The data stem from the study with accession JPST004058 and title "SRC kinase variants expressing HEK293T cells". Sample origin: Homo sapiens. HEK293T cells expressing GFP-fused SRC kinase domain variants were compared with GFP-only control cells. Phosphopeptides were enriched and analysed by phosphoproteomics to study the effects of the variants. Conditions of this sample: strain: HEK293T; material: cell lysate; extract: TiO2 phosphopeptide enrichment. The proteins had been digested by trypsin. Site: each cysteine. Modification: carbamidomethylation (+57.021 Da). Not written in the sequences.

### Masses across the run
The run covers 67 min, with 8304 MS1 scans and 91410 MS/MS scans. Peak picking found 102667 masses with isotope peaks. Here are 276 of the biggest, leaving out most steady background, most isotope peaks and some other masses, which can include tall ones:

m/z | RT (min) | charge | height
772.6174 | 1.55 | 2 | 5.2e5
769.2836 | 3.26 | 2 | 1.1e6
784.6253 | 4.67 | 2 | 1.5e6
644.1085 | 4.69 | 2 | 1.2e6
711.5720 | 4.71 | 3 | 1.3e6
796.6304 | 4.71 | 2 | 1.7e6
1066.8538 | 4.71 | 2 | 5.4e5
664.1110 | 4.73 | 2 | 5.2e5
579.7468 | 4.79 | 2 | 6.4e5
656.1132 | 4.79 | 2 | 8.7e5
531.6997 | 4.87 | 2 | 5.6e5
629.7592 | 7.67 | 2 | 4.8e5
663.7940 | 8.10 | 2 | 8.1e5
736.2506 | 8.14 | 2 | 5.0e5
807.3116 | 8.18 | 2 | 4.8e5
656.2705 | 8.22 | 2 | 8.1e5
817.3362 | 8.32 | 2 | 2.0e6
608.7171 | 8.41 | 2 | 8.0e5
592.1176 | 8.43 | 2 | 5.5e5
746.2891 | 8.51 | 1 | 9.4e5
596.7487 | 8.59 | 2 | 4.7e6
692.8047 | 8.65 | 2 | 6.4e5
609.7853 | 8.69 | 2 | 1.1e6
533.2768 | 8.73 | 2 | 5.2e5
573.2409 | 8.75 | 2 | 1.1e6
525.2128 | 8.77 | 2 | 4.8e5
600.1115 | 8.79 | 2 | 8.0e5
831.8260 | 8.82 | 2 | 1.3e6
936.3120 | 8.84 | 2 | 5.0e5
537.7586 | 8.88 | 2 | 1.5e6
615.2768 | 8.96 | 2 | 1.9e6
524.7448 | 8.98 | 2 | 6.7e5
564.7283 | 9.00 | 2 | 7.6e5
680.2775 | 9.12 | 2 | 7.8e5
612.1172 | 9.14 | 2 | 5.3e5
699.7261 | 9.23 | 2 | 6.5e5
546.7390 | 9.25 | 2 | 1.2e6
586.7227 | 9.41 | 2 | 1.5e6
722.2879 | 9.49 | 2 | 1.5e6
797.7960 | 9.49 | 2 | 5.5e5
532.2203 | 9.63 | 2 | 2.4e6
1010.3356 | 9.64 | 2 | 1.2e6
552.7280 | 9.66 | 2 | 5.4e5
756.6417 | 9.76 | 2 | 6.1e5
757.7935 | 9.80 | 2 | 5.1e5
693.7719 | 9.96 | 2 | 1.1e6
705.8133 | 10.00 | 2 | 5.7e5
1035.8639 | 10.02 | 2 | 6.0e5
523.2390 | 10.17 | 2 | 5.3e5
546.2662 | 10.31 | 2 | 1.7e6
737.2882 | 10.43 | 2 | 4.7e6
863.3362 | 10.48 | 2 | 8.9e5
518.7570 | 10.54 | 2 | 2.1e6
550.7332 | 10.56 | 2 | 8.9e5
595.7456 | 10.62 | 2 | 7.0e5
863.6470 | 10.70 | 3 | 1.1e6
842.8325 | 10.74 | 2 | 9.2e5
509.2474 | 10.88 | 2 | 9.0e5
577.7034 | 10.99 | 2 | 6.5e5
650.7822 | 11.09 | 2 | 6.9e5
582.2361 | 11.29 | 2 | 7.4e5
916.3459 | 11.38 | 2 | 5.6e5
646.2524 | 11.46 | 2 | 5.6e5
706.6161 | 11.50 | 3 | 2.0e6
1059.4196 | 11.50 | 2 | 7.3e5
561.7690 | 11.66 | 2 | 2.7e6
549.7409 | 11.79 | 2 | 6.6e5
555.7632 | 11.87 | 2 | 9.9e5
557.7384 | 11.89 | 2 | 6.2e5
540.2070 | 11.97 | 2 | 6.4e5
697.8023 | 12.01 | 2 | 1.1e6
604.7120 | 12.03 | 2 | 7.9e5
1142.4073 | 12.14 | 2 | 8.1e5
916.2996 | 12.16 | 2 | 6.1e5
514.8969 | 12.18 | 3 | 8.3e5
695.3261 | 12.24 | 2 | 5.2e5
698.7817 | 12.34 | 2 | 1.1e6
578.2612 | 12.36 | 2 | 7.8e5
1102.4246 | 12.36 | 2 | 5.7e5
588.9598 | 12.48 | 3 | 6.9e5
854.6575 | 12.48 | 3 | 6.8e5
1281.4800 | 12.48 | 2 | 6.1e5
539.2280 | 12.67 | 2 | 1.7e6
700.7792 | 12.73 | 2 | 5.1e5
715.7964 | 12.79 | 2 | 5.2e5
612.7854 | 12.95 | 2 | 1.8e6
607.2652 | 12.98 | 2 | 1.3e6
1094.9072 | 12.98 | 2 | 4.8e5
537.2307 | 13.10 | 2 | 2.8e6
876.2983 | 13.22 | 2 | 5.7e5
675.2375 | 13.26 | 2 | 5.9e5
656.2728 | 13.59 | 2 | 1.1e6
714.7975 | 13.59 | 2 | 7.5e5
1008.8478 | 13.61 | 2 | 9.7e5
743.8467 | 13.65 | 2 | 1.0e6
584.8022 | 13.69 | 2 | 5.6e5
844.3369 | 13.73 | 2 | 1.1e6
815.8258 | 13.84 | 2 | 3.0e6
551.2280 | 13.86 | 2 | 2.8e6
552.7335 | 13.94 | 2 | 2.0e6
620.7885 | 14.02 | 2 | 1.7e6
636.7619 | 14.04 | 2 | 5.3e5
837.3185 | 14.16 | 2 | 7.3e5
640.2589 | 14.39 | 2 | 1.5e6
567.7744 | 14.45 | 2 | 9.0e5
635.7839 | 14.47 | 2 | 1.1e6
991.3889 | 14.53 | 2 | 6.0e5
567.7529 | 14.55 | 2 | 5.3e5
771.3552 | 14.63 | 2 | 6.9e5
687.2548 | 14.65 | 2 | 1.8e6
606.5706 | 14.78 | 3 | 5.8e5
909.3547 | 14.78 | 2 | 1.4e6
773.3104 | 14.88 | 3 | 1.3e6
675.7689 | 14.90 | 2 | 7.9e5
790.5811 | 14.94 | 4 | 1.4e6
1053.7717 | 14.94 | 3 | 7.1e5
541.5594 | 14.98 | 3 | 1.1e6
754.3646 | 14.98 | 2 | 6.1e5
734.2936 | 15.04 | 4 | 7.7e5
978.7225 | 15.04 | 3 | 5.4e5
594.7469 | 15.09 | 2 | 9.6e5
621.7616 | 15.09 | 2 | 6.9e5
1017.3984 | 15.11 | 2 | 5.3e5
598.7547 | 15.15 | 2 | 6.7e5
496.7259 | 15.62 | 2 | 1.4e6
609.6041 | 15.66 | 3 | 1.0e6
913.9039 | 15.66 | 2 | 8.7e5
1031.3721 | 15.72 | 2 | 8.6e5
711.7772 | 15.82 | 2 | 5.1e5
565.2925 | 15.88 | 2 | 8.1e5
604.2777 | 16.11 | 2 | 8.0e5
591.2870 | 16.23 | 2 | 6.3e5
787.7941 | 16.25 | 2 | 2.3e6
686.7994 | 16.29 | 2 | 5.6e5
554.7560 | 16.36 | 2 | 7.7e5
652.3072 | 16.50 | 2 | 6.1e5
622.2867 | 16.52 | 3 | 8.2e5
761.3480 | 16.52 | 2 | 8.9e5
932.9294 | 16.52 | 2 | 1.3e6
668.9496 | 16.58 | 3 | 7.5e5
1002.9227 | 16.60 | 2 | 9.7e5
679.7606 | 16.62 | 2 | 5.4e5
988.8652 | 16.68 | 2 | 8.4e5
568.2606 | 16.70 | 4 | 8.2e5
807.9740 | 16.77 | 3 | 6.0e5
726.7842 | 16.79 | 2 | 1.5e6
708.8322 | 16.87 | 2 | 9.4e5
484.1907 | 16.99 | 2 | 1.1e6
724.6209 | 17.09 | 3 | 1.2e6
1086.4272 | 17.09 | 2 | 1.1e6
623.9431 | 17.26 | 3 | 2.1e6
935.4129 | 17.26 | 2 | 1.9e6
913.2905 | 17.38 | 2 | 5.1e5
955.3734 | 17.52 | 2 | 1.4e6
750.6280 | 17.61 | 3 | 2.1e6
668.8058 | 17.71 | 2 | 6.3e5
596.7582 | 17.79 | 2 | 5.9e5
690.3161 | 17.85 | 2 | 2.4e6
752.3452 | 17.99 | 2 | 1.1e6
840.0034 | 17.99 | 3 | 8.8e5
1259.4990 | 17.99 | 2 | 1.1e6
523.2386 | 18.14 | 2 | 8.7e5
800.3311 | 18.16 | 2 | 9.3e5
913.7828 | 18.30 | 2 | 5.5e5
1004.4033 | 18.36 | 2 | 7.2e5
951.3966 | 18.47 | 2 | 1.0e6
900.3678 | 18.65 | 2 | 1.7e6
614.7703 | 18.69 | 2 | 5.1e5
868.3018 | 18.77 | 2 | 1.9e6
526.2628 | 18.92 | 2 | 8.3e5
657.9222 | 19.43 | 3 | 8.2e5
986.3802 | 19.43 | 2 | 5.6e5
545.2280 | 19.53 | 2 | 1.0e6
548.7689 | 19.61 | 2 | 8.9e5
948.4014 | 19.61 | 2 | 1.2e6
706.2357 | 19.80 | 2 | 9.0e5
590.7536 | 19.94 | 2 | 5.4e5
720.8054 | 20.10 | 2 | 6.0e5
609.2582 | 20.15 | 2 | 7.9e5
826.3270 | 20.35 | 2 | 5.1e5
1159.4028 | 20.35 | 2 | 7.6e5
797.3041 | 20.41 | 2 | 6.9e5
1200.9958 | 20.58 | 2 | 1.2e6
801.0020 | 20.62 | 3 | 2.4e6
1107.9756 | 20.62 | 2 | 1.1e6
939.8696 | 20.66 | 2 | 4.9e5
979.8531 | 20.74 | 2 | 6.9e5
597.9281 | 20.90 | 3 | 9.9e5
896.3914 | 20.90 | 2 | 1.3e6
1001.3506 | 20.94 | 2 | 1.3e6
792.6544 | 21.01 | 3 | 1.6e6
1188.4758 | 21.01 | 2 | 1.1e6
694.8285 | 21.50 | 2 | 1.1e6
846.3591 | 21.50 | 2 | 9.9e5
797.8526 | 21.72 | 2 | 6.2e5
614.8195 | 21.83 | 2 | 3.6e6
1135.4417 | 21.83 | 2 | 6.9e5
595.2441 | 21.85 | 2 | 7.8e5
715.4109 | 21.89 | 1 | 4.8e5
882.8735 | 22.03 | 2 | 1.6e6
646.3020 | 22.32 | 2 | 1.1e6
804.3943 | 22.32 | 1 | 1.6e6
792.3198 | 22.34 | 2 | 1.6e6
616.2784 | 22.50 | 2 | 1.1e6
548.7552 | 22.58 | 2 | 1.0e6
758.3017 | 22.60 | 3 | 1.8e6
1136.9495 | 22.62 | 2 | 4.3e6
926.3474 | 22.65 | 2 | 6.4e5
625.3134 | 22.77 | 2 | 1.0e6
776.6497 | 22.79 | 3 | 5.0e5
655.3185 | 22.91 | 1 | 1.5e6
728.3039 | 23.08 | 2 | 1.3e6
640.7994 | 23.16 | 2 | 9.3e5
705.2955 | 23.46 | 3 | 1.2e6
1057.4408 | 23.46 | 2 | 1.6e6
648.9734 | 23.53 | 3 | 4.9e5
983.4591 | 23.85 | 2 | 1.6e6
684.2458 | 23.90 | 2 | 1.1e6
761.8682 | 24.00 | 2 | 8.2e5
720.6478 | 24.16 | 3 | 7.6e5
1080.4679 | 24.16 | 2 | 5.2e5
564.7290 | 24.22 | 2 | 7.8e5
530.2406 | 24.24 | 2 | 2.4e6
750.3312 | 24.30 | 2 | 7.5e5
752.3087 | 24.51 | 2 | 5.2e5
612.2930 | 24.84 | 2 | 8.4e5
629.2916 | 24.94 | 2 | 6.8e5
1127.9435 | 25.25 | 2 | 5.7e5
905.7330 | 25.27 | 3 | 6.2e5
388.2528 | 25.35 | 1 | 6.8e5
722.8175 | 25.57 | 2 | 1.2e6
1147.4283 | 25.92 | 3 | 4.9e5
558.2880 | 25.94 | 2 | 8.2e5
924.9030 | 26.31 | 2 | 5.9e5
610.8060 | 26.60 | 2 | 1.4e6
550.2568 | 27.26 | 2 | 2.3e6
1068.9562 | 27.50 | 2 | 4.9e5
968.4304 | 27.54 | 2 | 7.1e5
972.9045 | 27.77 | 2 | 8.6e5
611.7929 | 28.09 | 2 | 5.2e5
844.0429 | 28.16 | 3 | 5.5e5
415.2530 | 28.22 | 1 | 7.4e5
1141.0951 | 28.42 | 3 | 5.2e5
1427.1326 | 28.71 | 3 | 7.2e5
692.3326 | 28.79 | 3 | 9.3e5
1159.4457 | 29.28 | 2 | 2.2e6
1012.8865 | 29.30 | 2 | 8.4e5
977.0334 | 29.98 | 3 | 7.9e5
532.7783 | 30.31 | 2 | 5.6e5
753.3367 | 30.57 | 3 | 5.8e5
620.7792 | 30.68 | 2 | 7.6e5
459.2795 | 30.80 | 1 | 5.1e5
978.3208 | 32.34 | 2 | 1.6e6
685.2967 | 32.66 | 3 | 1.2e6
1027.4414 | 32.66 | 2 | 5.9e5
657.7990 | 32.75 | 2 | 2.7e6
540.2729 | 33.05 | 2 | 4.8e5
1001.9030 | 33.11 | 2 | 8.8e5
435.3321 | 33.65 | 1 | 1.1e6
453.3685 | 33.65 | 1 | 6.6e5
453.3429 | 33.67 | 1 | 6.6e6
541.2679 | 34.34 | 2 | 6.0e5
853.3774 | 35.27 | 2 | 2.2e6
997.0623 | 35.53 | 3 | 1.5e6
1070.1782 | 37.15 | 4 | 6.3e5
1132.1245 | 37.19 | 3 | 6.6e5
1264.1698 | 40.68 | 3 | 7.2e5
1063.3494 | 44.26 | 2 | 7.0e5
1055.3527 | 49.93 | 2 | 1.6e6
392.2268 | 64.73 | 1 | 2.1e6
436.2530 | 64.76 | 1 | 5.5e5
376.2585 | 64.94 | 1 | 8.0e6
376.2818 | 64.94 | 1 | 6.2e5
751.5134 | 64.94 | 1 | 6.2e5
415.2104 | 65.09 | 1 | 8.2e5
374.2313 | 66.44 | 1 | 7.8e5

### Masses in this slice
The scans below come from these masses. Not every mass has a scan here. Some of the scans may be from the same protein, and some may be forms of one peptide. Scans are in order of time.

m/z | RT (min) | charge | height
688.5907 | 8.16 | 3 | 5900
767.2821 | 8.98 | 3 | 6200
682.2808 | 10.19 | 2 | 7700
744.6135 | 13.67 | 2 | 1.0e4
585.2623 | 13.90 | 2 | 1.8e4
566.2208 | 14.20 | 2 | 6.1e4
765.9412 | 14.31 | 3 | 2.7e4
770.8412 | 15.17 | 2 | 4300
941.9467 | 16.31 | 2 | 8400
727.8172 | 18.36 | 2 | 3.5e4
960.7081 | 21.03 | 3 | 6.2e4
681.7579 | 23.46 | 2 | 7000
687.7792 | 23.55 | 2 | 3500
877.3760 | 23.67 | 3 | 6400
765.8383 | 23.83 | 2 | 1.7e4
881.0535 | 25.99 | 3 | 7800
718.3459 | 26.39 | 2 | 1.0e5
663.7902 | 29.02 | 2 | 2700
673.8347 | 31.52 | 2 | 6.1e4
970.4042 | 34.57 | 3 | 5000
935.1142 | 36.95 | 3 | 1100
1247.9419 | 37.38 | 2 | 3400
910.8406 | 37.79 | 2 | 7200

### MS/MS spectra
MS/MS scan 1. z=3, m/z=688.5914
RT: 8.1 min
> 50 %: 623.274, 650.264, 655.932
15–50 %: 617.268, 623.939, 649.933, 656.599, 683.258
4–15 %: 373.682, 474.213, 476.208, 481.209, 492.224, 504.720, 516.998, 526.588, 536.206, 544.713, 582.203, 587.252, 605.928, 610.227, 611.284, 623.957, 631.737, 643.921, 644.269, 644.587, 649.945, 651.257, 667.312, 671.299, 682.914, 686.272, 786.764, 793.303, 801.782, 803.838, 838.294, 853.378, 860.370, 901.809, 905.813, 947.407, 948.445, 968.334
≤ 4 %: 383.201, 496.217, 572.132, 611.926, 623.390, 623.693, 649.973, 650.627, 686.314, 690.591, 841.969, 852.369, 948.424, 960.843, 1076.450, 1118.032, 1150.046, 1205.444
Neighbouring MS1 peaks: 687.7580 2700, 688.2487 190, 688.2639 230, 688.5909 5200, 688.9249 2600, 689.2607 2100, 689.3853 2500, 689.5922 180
Call: RPESSS(ph)S(ph)PESSSGHTEDK
Certainty: outside chance, 30%
Could also be: RPES(ph)SSS(ph)PESSSGHTEDK (outside chance, 25%); RPESS(ph)SS(ph)PESSSGHTEDK (outside chance, 20%); RPES(ph)SS(ph)SPESSSGHTEDK (outside chance, 5%); none of these (outside chance, 20%)
The fragments leave the site open.
Peaks accounted for, taking the likeliest candidate:
492.224,y4
686.314,y6
860.370,y8
947.407,y9
474.213,y9++
1076.450,y10
587.252,y11++
905.813,y16++
383.201,b3
786.764,b14++
901.809,b16++
611.284,y5-H2O
793.303,b7-H3PO4
655.932,precursor-H3PO4+++
682.914,precursor-NH3+++

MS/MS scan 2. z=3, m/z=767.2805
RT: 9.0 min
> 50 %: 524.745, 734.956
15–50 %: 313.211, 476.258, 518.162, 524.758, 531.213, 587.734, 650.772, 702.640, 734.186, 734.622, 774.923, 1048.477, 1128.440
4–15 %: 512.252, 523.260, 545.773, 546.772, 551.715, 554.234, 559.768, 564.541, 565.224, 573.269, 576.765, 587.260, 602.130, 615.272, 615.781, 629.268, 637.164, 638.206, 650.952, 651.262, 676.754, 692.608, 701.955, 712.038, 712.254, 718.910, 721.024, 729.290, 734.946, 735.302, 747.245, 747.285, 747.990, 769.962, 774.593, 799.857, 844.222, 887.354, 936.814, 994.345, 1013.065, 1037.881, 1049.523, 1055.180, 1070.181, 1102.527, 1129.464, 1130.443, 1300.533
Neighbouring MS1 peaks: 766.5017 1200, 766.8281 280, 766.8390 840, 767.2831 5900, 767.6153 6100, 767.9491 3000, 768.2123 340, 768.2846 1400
Call: unidentified

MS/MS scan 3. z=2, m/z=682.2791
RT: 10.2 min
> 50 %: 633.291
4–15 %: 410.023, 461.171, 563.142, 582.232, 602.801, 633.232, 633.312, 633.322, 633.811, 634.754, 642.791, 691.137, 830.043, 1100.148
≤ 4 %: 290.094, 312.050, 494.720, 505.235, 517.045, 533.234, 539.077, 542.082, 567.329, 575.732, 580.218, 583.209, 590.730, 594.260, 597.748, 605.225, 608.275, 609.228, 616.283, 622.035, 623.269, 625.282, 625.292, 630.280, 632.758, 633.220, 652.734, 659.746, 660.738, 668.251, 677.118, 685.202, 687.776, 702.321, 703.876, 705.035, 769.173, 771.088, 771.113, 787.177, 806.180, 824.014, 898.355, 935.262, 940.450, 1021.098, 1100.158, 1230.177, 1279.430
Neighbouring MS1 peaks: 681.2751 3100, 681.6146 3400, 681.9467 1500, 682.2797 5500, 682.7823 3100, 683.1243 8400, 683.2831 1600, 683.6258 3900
Call: SDSSRPY(ph)SQEK
Certainty: uncertain, 60%
Could also be: SDSSRPYS(ph)QEK (outside chance, 25%); none of these (outside chance, 15%)
The fragments leave the site open.
Peaks accounted for, taking the likeliest candidate:
290.094,b3
533.234,b5
630.280,b6
609.228,b10++
505.235,a5
633.291,precursor-H3PO4++

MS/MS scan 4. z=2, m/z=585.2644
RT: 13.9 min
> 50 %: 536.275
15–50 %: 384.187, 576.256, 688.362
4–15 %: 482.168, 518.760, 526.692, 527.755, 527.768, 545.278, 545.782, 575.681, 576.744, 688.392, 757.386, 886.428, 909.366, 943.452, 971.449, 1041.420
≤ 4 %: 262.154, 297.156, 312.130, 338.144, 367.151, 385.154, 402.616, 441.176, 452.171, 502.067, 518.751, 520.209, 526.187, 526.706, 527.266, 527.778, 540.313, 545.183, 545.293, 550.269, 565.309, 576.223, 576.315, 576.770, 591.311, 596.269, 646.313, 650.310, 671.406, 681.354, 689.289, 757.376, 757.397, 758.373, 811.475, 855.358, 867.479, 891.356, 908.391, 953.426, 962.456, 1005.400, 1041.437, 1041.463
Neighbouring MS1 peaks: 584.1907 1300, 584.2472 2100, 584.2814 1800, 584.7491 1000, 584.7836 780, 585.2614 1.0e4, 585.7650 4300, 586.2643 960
Call: KGES(ph)PSLESR
Certainty: secure, 99%
Could also be: -
Peaks accounted for:
262.154,y2
591.311,y5
688.362,y6
855.358,y7
1041.420,y9
482.168,b4
908.391,b8
757.386,y7-H3PO4
886.428,y8-H3PO4
943.452,y9-H3PO4
297.156,b3-H2O
384.187,b4-H3PO4
681.354,b7-H3PO4
891.356,b8-NH3
536.275,precursor-H3PO4++
576.256,precursor-H2O++
576.744,precursor-NH3++

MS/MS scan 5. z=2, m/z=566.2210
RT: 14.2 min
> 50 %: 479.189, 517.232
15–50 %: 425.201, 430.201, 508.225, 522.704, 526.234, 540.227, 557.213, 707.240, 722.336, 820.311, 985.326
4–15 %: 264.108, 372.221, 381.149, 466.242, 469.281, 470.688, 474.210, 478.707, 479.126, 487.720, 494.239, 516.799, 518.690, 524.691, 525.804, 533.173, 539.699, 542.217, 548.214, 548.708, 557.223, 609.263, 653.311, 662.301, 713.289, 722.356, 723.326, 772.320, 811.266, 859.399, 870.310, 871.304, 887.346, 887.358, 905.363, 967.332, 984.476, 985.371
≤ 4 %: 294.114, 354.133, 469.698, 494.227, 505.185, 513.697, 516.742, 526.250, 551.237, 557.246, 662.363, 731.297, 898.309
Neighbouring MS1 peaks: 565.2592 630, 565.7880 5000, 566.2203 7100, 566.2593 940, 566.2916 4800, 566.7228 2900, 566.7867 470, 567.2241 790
Call: SSHS(ph)LDYDK
Certainty: secure, 99%
Could also be: -
Peaks accounted for:
425.201,y3
540.227,y4
653.311,y5
820.311,y6
479.189,y7++
522.704,y8++
479.126,b4
707.240,b6
870.310,b7
985.326,b8
722.336,y6-H3PO4
859.399,y7-H3PO4
430.201,y7-H3PO4++
513.697,y8-H2O++
294.114,b3-H2O
381.149,b4-H3PO4
494.239,b5-H3PO4
609.263,b6-H3PO4
772.320,b7-H3PO4
887.358,b8-H3PO4
517.232,precursor-H3PO4++
557.213,precursor-H2O++
533.173,int HS(ph)LD

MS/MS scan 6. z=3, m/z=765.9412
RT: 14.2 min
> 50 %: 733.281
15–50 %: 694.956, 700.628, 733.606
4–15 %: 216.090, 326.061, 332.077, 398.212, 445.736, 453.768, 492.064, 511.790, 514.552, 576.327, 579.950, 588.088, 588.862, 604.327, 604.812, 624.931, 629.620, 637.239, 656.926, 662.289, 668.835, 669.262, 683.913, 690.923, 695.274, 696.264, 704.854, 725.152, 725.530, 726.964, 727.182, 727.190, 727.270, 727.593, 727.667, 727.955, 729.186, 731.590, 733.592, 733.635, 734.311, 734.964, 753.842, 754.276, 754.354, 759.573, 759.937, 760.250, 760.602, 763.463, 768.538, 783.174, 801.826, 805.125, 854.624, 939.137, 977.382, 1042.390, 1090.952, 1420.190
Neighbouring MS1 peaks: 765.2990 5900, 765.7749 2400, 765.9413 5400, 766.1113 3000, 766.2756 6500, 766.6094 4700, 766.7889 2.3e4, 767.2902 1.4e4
Call: DNS(ph)NS(ph)DS(ph)EGEDRRPAGPPR
Certainty: uncertain, 50%
Could also be: none of these (uncertain, 50%)
Peaks accounted for:
453.768,y8++
604.327,y11++
668.835,y12++
733.281,precursor-H3PO4+++
759.937,precursor-H2O+++
760.250,precursor-NH3+++

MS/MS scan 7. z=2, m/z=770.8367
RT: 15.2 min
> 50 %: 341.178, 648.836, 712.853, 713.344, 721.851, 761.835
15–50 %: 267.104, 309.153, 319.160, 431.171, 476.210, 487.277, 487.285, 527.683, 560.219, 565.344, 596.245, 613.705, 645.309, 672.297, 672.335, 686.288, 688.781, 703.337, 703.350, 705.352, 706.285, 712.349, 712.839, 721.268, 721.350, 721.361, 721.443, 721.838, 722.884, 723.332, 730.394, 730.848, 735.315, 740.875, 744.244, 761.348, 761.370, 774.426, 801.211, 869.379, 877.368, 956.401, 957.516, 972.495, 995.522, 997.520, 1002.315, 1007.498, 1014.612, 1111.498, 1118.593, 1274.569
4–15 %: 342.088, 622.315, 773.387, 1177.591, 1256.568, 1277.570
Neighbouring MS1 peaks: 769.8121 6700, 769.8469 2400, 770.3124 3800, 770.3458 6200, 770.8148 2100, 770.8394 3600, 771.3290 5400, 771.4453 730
Call: HEYELNST(ph)PDKK
Certainty: favoured, 65%
Could also be: HEYELNS(ph)TPDKK (outside chance, 25%)
The fragments leave the site open.
Peaks accounted for, taking the likeliest candidate:
487.285,y4
869.379,y7
1111.498,y9
1274.569,y10
267.104,b2
672.297,b5
1256.568,y10-H2O
956.401,b8-H3PO4
688.781,b11-H2O++
721.851,precursor-H3PO4++
761.835,precursor-H2O++
341.178,int PDK

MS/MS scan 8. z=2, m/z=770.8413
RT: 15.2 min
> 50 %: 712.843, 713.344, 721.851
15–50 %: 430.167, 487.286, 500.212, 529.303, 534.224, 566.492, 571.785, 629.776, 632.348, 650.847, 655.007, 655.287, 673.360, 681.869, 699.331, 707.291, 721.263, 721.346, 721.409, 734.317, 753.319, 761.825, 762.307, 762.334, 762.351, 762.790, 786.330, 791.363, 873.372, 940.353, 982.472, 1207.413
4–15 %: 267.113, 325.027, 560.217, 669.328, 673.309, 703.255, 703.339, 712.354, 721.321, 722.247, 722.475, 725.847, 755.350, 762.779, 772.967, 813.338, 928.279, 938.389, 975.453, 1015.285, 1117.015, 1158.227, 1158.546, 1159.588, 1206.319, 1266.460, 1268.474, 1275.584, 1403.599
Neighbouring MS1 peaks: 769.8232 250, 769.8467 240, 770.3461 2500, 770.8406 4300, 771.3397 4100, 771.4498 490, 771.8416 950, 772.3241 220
Call: HEYELNST(ph)PDKK
Certainty: probable, 95%
Could also be: -
Peaks accounted for:
487.286,y4
982.472,y8
1403.599,y11
267.113,b2
430.167,b3
786.330,b6
873.372,b7
1266.460,b10
721.851,precursor-H3PO4++
761.825,precursor-H2O++
762.334,precursor-NH3++

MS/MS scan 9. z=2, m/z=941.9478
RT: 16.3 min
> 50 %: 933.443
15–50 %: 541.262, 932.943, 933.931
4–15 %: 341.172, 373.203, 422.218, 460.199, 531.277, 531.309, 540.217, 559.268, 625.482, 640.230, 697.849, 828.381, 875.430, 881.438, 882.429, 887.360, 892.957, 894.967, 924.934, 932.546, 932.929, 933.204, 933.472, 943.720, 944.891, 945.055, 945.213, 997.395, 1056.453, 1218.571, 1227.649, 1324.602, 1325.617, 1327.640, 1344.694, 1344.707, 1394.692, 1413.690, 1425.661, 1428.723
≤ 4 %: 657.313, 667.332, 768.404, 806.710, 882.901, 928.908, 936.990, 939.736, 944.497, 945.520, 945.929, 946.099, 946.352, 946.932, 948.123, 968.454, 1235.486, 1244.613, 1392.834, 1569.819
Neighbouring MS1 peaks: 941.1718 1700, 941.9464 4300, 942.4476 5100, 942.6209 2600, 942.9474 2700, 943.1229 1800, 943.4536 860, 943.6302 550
Call: EVQTTPSTASNKVS(ph)PEK
Certainty: probable, 85%
Could also be: none of these (outside chance, 15%)
Peaks accounted for:
373.203,y3
540.217,y4
968.454,y8
1324.602,y12
1425.661,y13
559.268,b5
1244.613,b12
1428.723,y14-H3PO4
541.262,b5-H2O
531.277,a5
892.957,precursor-H3PO4++
932.943,precursor-H2O++
933.443,precursor-NH3++

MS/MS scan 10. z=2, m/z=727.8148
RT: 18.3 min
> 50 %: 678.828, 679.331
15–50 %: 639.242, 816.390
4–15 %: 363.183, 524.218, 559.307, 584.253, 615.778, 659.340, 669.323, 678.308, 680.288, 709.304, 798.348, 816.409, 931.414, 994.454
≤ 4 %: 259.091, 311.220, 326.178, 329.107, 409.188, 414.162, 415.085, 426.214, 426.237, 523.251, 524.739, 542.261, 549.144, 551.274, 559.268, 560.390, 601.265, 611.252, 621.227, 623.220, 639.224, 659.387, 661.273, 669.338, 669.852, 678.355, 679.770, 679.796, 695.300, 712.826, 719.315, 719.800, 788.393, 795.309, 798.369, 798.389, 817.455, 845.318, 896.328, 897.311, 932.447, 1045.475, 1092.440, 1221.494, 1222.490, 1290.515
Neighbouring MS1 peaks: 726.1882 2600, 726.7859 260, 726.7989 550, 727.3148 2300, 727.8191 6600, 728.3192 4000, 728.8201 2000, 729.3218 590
Call: KLS(ph)DDPCPVESK
Certainty: secure, 99%
Could also be: -
Peaks accounted for:
363.183,y3
559.307,y5
816.390,y7
931.414,y8
409.188,b3
524.218,b4
639.242,b5
896.328,b7
1092.440,b9
1221.494,b10
611.252,b10++
798.389,y7-H2O
426.237,b4-H3PO4
621.227,b5-H2O
798.348,b7-H3PO4
994.454,b9-H3PO4
1290.515,b11-H2O
678.828,precursor-H3PO4++
719.315,precursor-NH3++
679.331,precursor-H3PO4++ M+1
1222.490,b10 M+1

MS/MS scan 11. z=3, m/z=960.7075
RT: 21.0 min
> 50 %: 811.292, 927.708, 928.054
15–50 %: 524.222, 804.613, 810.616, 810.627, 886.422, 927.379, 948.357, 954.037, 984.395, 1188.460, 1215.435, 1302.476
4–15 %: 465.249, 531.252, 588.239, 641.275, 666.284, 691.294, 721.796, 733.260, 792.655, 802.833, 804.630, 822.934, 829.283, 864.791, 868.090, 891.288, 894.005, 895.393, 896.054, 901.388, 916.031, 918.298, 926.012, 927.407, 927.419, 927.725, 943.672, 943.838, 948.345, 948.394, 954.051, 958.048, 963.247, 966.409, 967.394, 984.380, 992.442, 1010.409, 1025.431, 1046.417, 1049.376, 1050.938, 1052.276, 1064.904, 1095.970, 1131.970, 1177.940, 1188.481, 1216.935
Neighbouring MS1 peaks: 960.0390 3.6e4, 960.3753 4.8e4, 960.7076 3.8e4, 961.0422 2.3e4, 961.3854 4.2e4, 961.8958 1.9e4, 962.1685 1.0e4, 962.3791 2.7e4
Call: DDQLICVNENGGCEQYCS(ph)DHTGTK
Certainty: outside chance, 25%
Could also be: ATAVETEACQPTDASWES(ph)GGGGDDEMK at M+1 (outside chance, 10%); none of these (favoured, 65%)
Peaks accounted for, taking the likeliest candidate:
928.054,precursor-H3PO4+++

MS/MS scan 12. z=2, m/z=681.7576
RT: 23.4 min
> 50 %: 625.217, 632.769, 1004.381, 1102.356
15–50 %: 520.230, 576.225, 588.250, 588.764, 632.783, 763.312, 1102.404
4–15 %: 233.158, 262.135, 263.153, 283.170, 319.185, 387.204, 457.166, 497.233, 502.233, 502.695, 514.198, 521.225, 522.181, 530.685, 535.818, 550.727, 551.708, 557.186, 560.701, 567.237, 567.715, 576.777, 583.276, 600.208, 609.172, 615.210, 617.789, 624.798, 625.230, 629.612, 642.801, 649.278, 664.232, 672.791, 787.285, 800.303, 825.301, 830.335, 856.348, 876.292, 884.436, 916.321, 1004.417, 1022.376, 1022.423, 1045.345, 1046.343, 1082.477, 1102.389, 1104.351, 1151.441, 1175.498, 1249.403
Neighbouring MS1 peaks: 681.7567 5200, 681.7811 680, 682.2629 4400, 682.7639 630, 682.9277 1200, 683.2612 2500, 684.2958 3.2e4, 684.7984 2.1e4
Call: LFGS(ph)DNEEEDK
Certainty: secure, 99%
Could also be: -
Peaks accounted for:
262.135,y2
520.230,y4
649.278,y5
763.312,y6
1045.345,y8
1102.356,y9
1249.403,y10
625.217,y10++
600.208,b5
1004.381,y9-H3PO4
502.695,y9-H3PO4++
1151.441,y10-H3PO4
576.225,y10-H3PO4++
387.204,b4-H3PO4
502.233,b5-H3PO4
632.769,precursor-H3PO4++
1046.343,y8 M+1

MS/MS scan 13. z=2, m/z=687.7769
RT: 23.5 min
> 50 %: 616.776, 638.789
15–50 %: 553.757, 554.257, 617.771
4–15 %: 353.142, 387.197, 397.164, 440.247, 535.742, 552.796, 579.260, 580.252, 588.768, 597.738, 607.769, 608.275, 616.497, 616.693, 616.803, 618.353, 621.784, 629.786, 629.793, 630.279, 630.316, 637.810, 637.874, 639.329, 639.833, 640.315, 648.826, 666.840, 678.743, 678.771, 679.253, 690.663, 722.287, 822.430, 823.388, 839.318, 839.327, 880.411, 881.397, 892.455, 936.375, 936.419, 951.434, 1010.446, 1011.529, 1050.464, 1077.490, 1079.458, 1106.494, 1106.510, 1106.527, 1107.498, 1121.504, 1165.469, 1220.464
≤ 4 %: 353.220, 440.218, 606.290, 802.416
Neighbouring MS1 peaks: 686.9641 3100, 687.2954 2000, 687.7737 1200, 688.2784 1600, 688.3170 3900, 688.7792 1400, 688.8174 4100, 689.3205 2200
Call: TS(ph)PEGGIHLSCH
Certainty: uncertain, 60%
Could also be: T(ph)SPEGGIHLSCH (outside chance, 10%); none of these (outside chance, 30%)
The fragments leave the site open.
Peaks accounted for, taking the likeliest candidate:
823.388,y7
880.411,y8
1106.510,y10
553.757,y10++
722.287,b7
1121.504,b11-H3PO4
638.789,precursor-H3PO4++
678.771,precursor-H2O++
554.257,y10++ M+1

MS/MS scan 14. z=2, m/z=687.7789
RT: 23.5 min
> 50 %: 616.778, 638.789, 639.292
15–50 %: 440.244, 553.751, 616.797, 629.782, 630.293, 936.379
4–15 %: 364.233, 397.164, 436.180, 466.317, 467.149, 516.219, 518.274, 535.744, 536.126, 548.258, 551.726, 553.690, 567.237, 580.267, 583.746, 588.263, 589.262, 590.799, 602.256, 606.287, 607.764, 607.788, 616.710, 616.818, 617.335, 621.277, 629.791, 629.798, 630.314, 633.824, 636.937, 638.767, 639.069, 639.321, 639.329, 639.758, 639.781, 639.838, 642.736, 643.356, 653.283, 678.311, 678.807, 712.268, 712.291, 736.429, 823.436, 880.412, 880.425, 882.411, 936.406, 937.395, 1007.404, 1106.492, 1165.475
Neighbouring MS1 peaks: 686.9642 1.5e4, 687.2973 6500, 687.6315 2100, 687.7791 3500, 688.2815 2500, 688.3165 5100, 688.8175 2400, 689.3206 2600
Call: TS(ph)PEGGIHLSCH
Certainty: uncertain, 60%
Could also be: none of these (uncertain, 40%)
Peaks accounted for:
516.219,y4
653.283,y5
880.412,y8
1106.492,y10
553.751,y10++
588.263,y11-H3PO4++
397.164,b4-H3PO4
638.789,precursor-H3PO4++
364.233,int IHL
639.292,precursor-H3PO4++ M+1

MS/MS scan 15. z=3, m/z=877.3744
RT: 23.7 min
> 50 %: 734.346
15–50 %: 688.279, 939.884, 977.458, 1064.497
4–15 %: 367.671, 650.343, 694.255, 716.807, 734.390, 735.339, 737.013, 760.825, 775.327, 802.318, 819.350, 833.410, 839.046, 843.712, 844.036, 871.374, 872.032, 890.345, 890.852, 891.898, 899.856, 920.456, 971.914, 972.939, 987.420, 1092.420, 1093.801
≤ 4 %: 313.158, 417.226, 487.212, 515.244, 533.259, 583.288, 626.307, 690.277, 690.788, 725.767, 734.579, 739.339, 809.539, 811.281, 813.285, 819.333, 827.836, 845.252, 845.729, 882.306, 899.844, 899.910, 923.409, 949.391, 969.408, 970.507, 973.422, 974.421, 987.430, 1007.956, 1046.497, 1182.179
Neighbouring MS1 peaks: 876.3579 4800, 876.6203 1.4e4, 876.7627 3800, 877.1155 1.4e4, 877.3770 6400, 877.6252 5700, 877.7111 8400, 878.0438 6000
Call: SPSEESAPTTS(ph)PESVSGSVPSSGSSGR
Certainty: favoured, 65%
Could also be: SPSEESAPTTSPES(ph)VSGSVPSSGSSGR (outside chance, 25%); none of these (outside chance, 10%)
The fragments leave the site open.
Peaks accounted for, taking the likeliest candidate:
734.346,y8
367.671,y8++
833.410,y9
920.456,y10
977.458,y11
1064.497,y12
923.409,y19++
971.914,y20++
688.279,b7
987.430,b10
1046.497,y12-H2O
969.408,b10-H2O
871.374,precursor-H2O+++

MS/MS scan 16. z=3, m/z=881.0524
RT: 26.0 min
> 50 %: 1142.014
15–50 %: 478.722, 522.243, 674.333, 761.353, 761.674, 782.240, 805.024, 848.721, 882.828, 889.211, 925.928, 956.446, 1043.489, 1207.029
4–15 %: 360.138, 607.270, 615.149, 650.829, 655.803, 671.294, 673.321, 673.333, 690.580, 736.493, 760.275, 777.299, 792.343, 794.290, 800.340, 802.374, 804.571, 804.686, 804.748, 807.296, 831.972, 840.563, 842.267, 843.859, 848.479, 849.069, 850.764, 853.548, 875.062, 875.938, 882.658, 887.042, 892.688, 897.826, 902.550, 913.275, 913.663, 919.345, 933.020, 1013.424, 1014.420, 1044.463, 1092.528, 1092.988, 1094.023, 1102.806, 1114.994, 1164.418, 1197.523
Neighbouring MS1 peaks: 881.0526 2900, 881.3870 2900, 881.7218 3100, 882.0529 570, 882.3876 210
Call: TEEPLGS(ph)PHPSGTVESPGEGPQDTR
Certainty: favoured, 65%
Could also be: TEEPLGSPHPSGT(ph)VESPGEGPQDTR (outside chance, 10%); TEEPLGSPHPS(ph)GTVESPGEGPQDTR (outside chance, 5%); none of these (outside chance, 20%)
The fragments leave the site open.
Peaks accounted for, taking the likeliest candidate:
673.321,y6
802.374,y7
956.446,y9
478.722,y9++
1043.489,y10
522.243,y10++
1092.988,y21++
360.138,b3
794.290,b7
1013.424,b20++
1092.528,y22-H3PO4++
1197.523,y23-NH3++
875.062,precursor-H2O+++

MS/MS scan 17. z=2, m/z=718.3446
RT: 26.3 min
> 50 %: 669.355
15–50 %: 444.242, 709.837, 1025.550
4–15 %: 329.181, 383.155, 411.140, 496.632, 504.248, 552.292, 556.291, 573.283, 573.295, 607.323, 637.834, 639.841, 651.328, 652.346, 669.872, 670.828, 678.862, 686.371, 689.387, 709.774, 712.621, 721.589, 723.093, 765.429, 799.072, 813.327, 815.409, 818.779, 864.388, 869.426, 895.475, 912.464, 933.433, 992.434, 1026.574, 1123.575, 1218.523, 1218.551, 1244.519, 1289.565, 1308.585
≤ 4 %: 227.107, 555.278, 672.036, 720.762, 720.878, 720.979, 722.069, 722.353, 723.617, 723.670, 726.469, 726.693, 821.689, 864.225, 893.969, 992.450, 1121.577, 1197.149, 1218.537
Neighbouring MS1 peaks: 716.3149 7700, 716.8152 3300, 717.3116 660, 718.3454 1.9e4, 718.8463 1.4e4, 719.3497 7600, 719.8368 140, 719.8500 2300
Call: SRS(ph)PLELEPEAK
Certainty: favoured, 70%
Could also be: S(ph)RSPLELEPEAK (outside chance, 30%)
The fragments leave the site open.
Peaks accounted for, taking the likeliest candidate:
444.242,y4
573.283,y5
686.371,y6
815.409,y7
1025.550,y9
411.140,b3
992.450,b8
1218.537,b10
1289.565,b11
329.181,y3-H2O
555.278,y5-H2O
652.346,b6-H3PO4
765.429,b7-H3PO4
669.355,precursor-H3PO4++
709.837,precursor-NH3++

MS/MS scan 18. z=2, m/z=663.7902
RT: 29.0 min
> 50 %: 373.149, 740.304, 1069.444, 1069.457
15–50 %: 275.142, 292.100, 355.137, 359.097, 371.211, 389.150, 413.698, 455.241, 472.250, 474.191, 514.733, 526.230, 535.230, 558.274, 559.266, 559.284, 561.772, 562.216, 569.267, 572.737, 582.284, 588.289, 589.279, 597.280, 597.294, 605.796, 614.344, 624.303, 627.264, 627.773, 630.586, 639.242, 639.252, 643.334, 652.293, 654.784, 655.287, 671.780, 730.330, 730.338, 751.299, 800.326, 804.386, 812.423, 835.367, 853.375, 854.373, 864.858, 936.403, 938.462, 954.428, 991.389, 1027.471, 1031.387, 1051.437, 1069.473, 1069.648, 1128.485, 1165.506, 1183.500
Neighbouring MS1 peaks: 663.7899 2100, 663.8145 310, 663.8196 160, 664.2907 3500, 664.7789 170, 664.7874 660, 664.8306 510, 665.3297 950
Call: AWDTLTS(ph)PNNK
Certainty: probable, 85%
Could also be: AWDTLT(ph)SPNNK (outside chance, 10%)
The fragments leave the site open.
Peaks accounted for, taking the likeliest candidate:
472.250,y4
639.252,y5
740.304,y6
853.375,y7
954.428,y8
1069.457,y9
535.230,y9++
373.149,b3
474.191,b4
835.367,y7-H2O
936.403,y8-H2O
1051.437,y9-H2O
526.230,y9-H2O++
355.137,b3-H2O
569.267,b5-H2O
654.784,precursor-H2O++
655.287,precursor-NH3++

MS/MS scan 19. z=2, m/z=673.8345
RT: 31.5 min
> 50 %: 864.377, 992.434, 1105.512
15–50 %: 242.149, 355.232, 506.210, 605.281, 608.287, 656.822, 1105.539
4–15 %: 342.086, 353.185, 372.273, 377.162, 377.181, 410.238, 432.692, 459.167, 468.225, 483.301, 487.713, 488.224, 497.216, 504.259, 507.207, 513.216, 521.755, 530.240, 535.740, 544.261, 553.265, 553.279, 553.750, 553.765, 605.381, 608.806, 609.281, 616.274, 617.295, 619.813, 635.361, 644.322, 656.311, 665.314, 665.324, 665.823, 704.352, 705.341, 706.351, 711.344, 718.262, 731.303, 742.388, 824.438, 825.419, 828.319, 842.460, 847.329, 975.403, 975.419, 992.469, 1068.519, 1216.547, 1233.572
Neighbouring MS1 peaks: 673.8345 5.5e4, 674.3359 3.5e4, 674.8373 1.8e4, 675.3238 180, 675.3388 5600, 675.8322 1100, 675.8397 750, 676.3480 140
Call: LQIQCVVEDDK
Certainty: secure, 99%
Could also be: -
Peaks accounted for:
377.162,y3
506.210,y4
605.281,y5
704.352,y6
864.377,y7
432.692,y7++
992.434,y8
1105.512,y9
553.265,y9++
1233.572,y10
617.295,y10++
242.149,b2
355.232,b3
483.301,b4
742.388,b6
975.403,y8-NH3
487.713,y8-H2O++
544.261,y9-H2O++
1216.547,y10-NH3
608.287,y10-H2O++
824.438,b7-NH3
1068.519,b9-NH3
665.324,precursor-NH3++
530.240,int QIQC

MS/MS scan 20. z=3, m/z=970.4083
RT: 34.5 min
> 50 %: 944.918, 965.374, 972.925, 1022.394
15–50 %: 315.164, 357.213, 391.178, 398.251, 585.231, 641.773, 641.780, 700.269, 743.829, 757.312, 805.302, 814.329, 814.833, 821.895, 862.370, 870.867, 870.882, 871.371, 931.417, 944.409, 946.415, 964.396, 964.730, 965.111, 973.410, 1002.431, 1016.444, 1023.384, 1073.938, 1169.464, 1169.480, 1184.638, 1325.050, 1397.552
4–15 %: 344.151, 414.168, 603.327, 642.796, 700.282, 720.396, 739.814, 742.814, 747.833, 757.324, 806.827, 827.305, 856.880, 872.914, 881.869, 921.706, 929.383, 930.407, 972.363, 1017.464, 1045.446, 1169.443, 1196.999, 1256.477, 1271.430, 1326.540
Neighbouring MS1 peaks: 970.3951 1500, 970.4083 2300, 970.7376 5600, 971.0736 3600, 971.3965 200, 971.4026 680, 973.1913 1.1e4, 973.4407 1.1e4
Call: KPATPAEDDEDDDIDLFGSDNEEEDK
Certainty: probable, 90%
Could also be: -
Peaks accounted for:
391.178,y3
965.374,y8
1022.394,y9
1169.464,y10
585.231,y10++
641.773,y11++
1397.552,y12
870.867,y15++
1256.477,y22++
1169.480,b11
700.282,b13++
814.329,b15++
870.882,b16++
944.409,b17++
972.925,b18++
1016.444,b19++
1073.938,b20++
862.370,b16-NH3++
964.396,precursor-H2O+++
964.730,precursor-NH3+++
814.833,b15++ M+1

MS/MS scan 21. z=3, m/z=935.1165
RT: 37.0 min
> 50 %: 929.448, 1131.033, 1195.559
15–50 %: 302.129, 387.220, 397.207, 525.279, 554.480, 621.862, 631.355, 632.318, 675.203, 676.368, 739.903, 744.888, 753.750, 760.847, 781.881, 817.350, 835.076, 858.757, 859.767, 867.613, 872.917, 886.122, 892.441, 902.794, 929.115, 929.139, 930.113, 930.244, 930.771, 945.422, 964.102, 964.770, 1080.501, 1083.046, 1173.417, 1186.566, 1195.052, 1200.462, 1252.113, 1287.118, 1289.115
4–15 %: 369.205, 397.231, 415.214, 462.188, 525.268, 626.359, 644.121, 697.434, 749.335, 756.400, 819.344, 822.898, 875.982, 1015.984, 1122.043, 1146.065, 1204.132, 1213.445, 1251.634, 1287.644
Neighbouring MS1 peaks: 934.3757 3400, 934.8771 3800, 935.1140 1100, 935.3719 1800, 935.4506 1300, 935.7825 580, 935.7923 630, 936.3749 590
Call: ETAIQTEDSAISES(ph)PEEPLPNLKPK
Certainty: favoured, 70%
Could also be: ETAIQTEDSAIS(ph)ESPEEPLPNLKPK (outside chance, 15%); none of these (outside chance, 15%)
The fragments leave the site open.
Peaks accounted for, taking the likeliest candidate:
631.355,y11++
822.898,y14++
1015.984,y18++
1080.501,y19++
1131.033,y20++
1195.052,y21++
1287.118,y23++
302.129,b3
415.214,b4
1122.043,y20-H2O++
1146.065,y21-H3PO4++
1186.566,y21-NH3++
397.207,b4-H2O
525.268,b5-H2O
387.220,a4
929.115,precursor-H2O+++
929.448,precursor-NH3+++
1195.559,y21++ M+1

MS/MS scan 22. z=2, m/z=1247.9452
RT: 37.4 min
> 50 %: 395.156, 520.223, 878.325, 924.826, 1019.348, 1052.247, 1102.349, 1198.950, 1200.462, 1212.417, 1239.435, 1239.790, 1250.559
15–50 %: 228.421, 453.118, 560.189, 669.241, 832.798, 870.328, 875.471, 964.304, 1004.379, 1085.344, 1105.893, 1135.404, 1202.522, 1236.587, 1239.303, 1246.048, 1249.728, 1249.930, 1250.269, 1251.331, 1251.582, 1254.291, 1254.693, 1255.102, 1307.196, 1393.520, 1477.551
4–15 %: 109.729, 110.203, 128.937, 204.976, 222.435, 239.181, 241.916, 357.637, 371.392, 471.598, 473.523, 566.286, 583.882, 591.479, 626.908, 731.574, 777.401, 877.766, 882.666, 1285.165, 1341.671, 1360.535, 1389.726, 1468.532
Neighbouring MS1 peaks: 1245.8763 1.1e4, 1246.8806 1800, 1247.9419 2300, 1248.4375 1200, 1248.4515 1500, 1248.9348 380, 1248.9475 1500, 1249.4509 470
Call: AEDDEDDDIDLFGS(ph)DNEEEDK
Certainty: uncertain, 60%
Could also be: none of these (uncertain, 40%)
Peaks accounted for:
520.223,y4
878.325,y7
1102.349,y9
1212.417,y20++
1393.520,b12
1004.379,y9-H3PO4
1198.950,precursor-H3PO4++
1239.435,precursor-NH3++

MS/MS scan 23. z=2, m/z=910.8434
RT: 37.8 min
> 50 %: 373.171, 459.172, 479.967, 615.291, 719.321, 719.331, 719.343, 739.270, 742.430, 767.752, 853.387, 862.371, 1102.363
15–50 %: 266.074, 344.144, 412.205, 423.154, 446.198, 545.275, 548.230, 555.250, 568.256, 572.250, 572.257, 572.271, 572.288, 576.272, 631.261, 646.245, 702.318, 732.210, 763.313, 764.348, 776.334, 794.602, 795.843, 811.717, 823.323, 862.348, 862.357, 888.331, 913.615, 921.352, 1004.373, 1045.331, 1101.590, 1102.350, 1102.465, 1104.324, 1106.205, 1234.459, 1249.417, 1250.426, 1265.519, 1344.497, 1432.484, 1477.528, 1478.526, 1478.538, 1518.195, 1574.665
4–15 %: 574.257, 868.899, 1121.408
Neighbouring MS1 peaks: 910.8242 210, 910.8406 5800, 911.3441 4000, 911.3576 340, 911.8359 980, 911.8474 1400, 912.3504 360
Relative to scan 12, this peptide measures about 458.17 Da heavier. Recurring here: that scan's y6, y8, y9 and y10.
Call: DDIDLFGS(ph)DNEEEDK
Certainty: favoured, 75%
Could also be: none of these (outside chance, 25%)
Peaks accounted for:
763.313,y6
1045.331,y8
1102.363,y9
1249.417,y10
1477.528,y12
739.270,y12++
344.144,b3
459.172,b4
572.257,b5
719.321,b6
776.334,b7
373.171,y3-H2O
631.261,y5-H2O
1004.373,y9-H3PO4
1344.497,y11-H2O
1250.426,y10 M+1
1478.526,y12 M+1
1478.538,y12 M+1

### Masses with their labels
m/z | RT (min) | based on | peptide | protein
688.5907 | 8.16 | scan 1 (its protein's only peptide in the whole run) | RPESSS(ph)S(ph)PESSSGHTEDK (site uncertain) | HOXA11 (rests on one peptide)
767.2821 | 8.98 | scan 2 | unlabelled | -
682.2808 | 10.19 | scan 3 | SDSSRPY(ph)SQEK (site uncertain) | TASOR
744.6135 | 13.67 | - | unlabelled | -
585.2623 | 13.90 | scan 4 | KGES(ph)PSLESR | PHC3
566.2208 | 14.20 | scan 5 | SSHS(ph)LDYDK | TASOR
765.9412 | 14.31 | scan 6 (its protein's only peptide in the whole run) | DNS(ph)NS(ph)DS(ph)EGEDRRPAGPPR (only a guess) | NFATC2IP, if the peptide is right (rests on one peptide)
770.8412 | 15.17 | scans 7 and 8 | HEYELNST(ph)PDKK | TASOR
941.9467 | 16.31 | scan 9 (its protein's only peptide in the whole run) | EVQTTPSTASNKVS(ph)PEK | LPCAT2 (rests on one peptide)
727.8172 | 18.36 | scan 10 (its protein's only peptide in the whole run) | KLS(ph)DDPCPVESK | MED14 (rests on one peptide)
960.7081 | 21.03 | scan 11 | DDQLICVNENGGCEQYCS(ph)DHTGTK (only a guess) | -
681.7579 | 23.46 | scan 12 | LFGS(ph)DNEEEDK | EEF1D
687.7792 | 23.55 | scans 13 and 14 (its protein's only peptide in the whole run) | TS(ph)PEGGIHLSCH (uncertain) | ZMYM3, if the peptide is right (rests on one peptide)
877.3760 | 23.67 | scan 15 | SPSEESAPTTS(ph)PESVSGSVPSSGSSGR (site uncertain) | RAD23A
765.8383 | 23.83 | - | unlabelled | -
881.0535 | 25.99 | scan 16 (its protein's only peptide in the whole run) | TEEPLGS(ph)PHPSGTVESPGEGPQDTR (site uncertain) | ZNF446 (rests on one peptide)
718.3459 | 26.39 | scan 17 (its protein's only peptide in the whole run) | SRS(ph)PLELEPEAK (site uncertain) | DDB2 (rests on one peptide)
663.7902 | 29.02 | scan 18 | AWDTLTS(ph)PNNK (site uncertain) | LATS2
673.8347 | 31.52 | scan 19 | LQIQCVVEDDK | EEF1D (or a close relative)
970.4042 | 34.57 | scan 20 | KPATPAEDDEDDDIDLFGSDNEEEDK | EEF1D
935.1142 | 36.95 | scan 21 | ETAIQTEDSAISES(ph)PEEPLPNLKPK (site uncertain) | COBLL1
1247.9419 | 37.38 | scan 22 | AEDDEDDDIDLFGS(ph)DNEEEDK (uncertain) | EEF1D, if the peptide is right
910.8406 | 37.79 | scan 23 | DDIDLFGS(ph)DNEEEDK (uncertain) | EEF1D, if the peptide is right

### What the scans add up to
- Scans 3, 5, 7 and 8: 3 peptides of Protein TASOR (TASOR, Q9UK61). These scans cover residues 670-678, 812-823 and 1660-1670 of its 1670 residues.
- Scans 12, 19 and 20: 3 peptides of Elongation factor 1-delta (EEF1D, P29692). These scans cover residues 144-169 and 243-253 of its 281 residues. 1 of the peptides could also come from a close relative. Scans 22 and 23 may belong here too.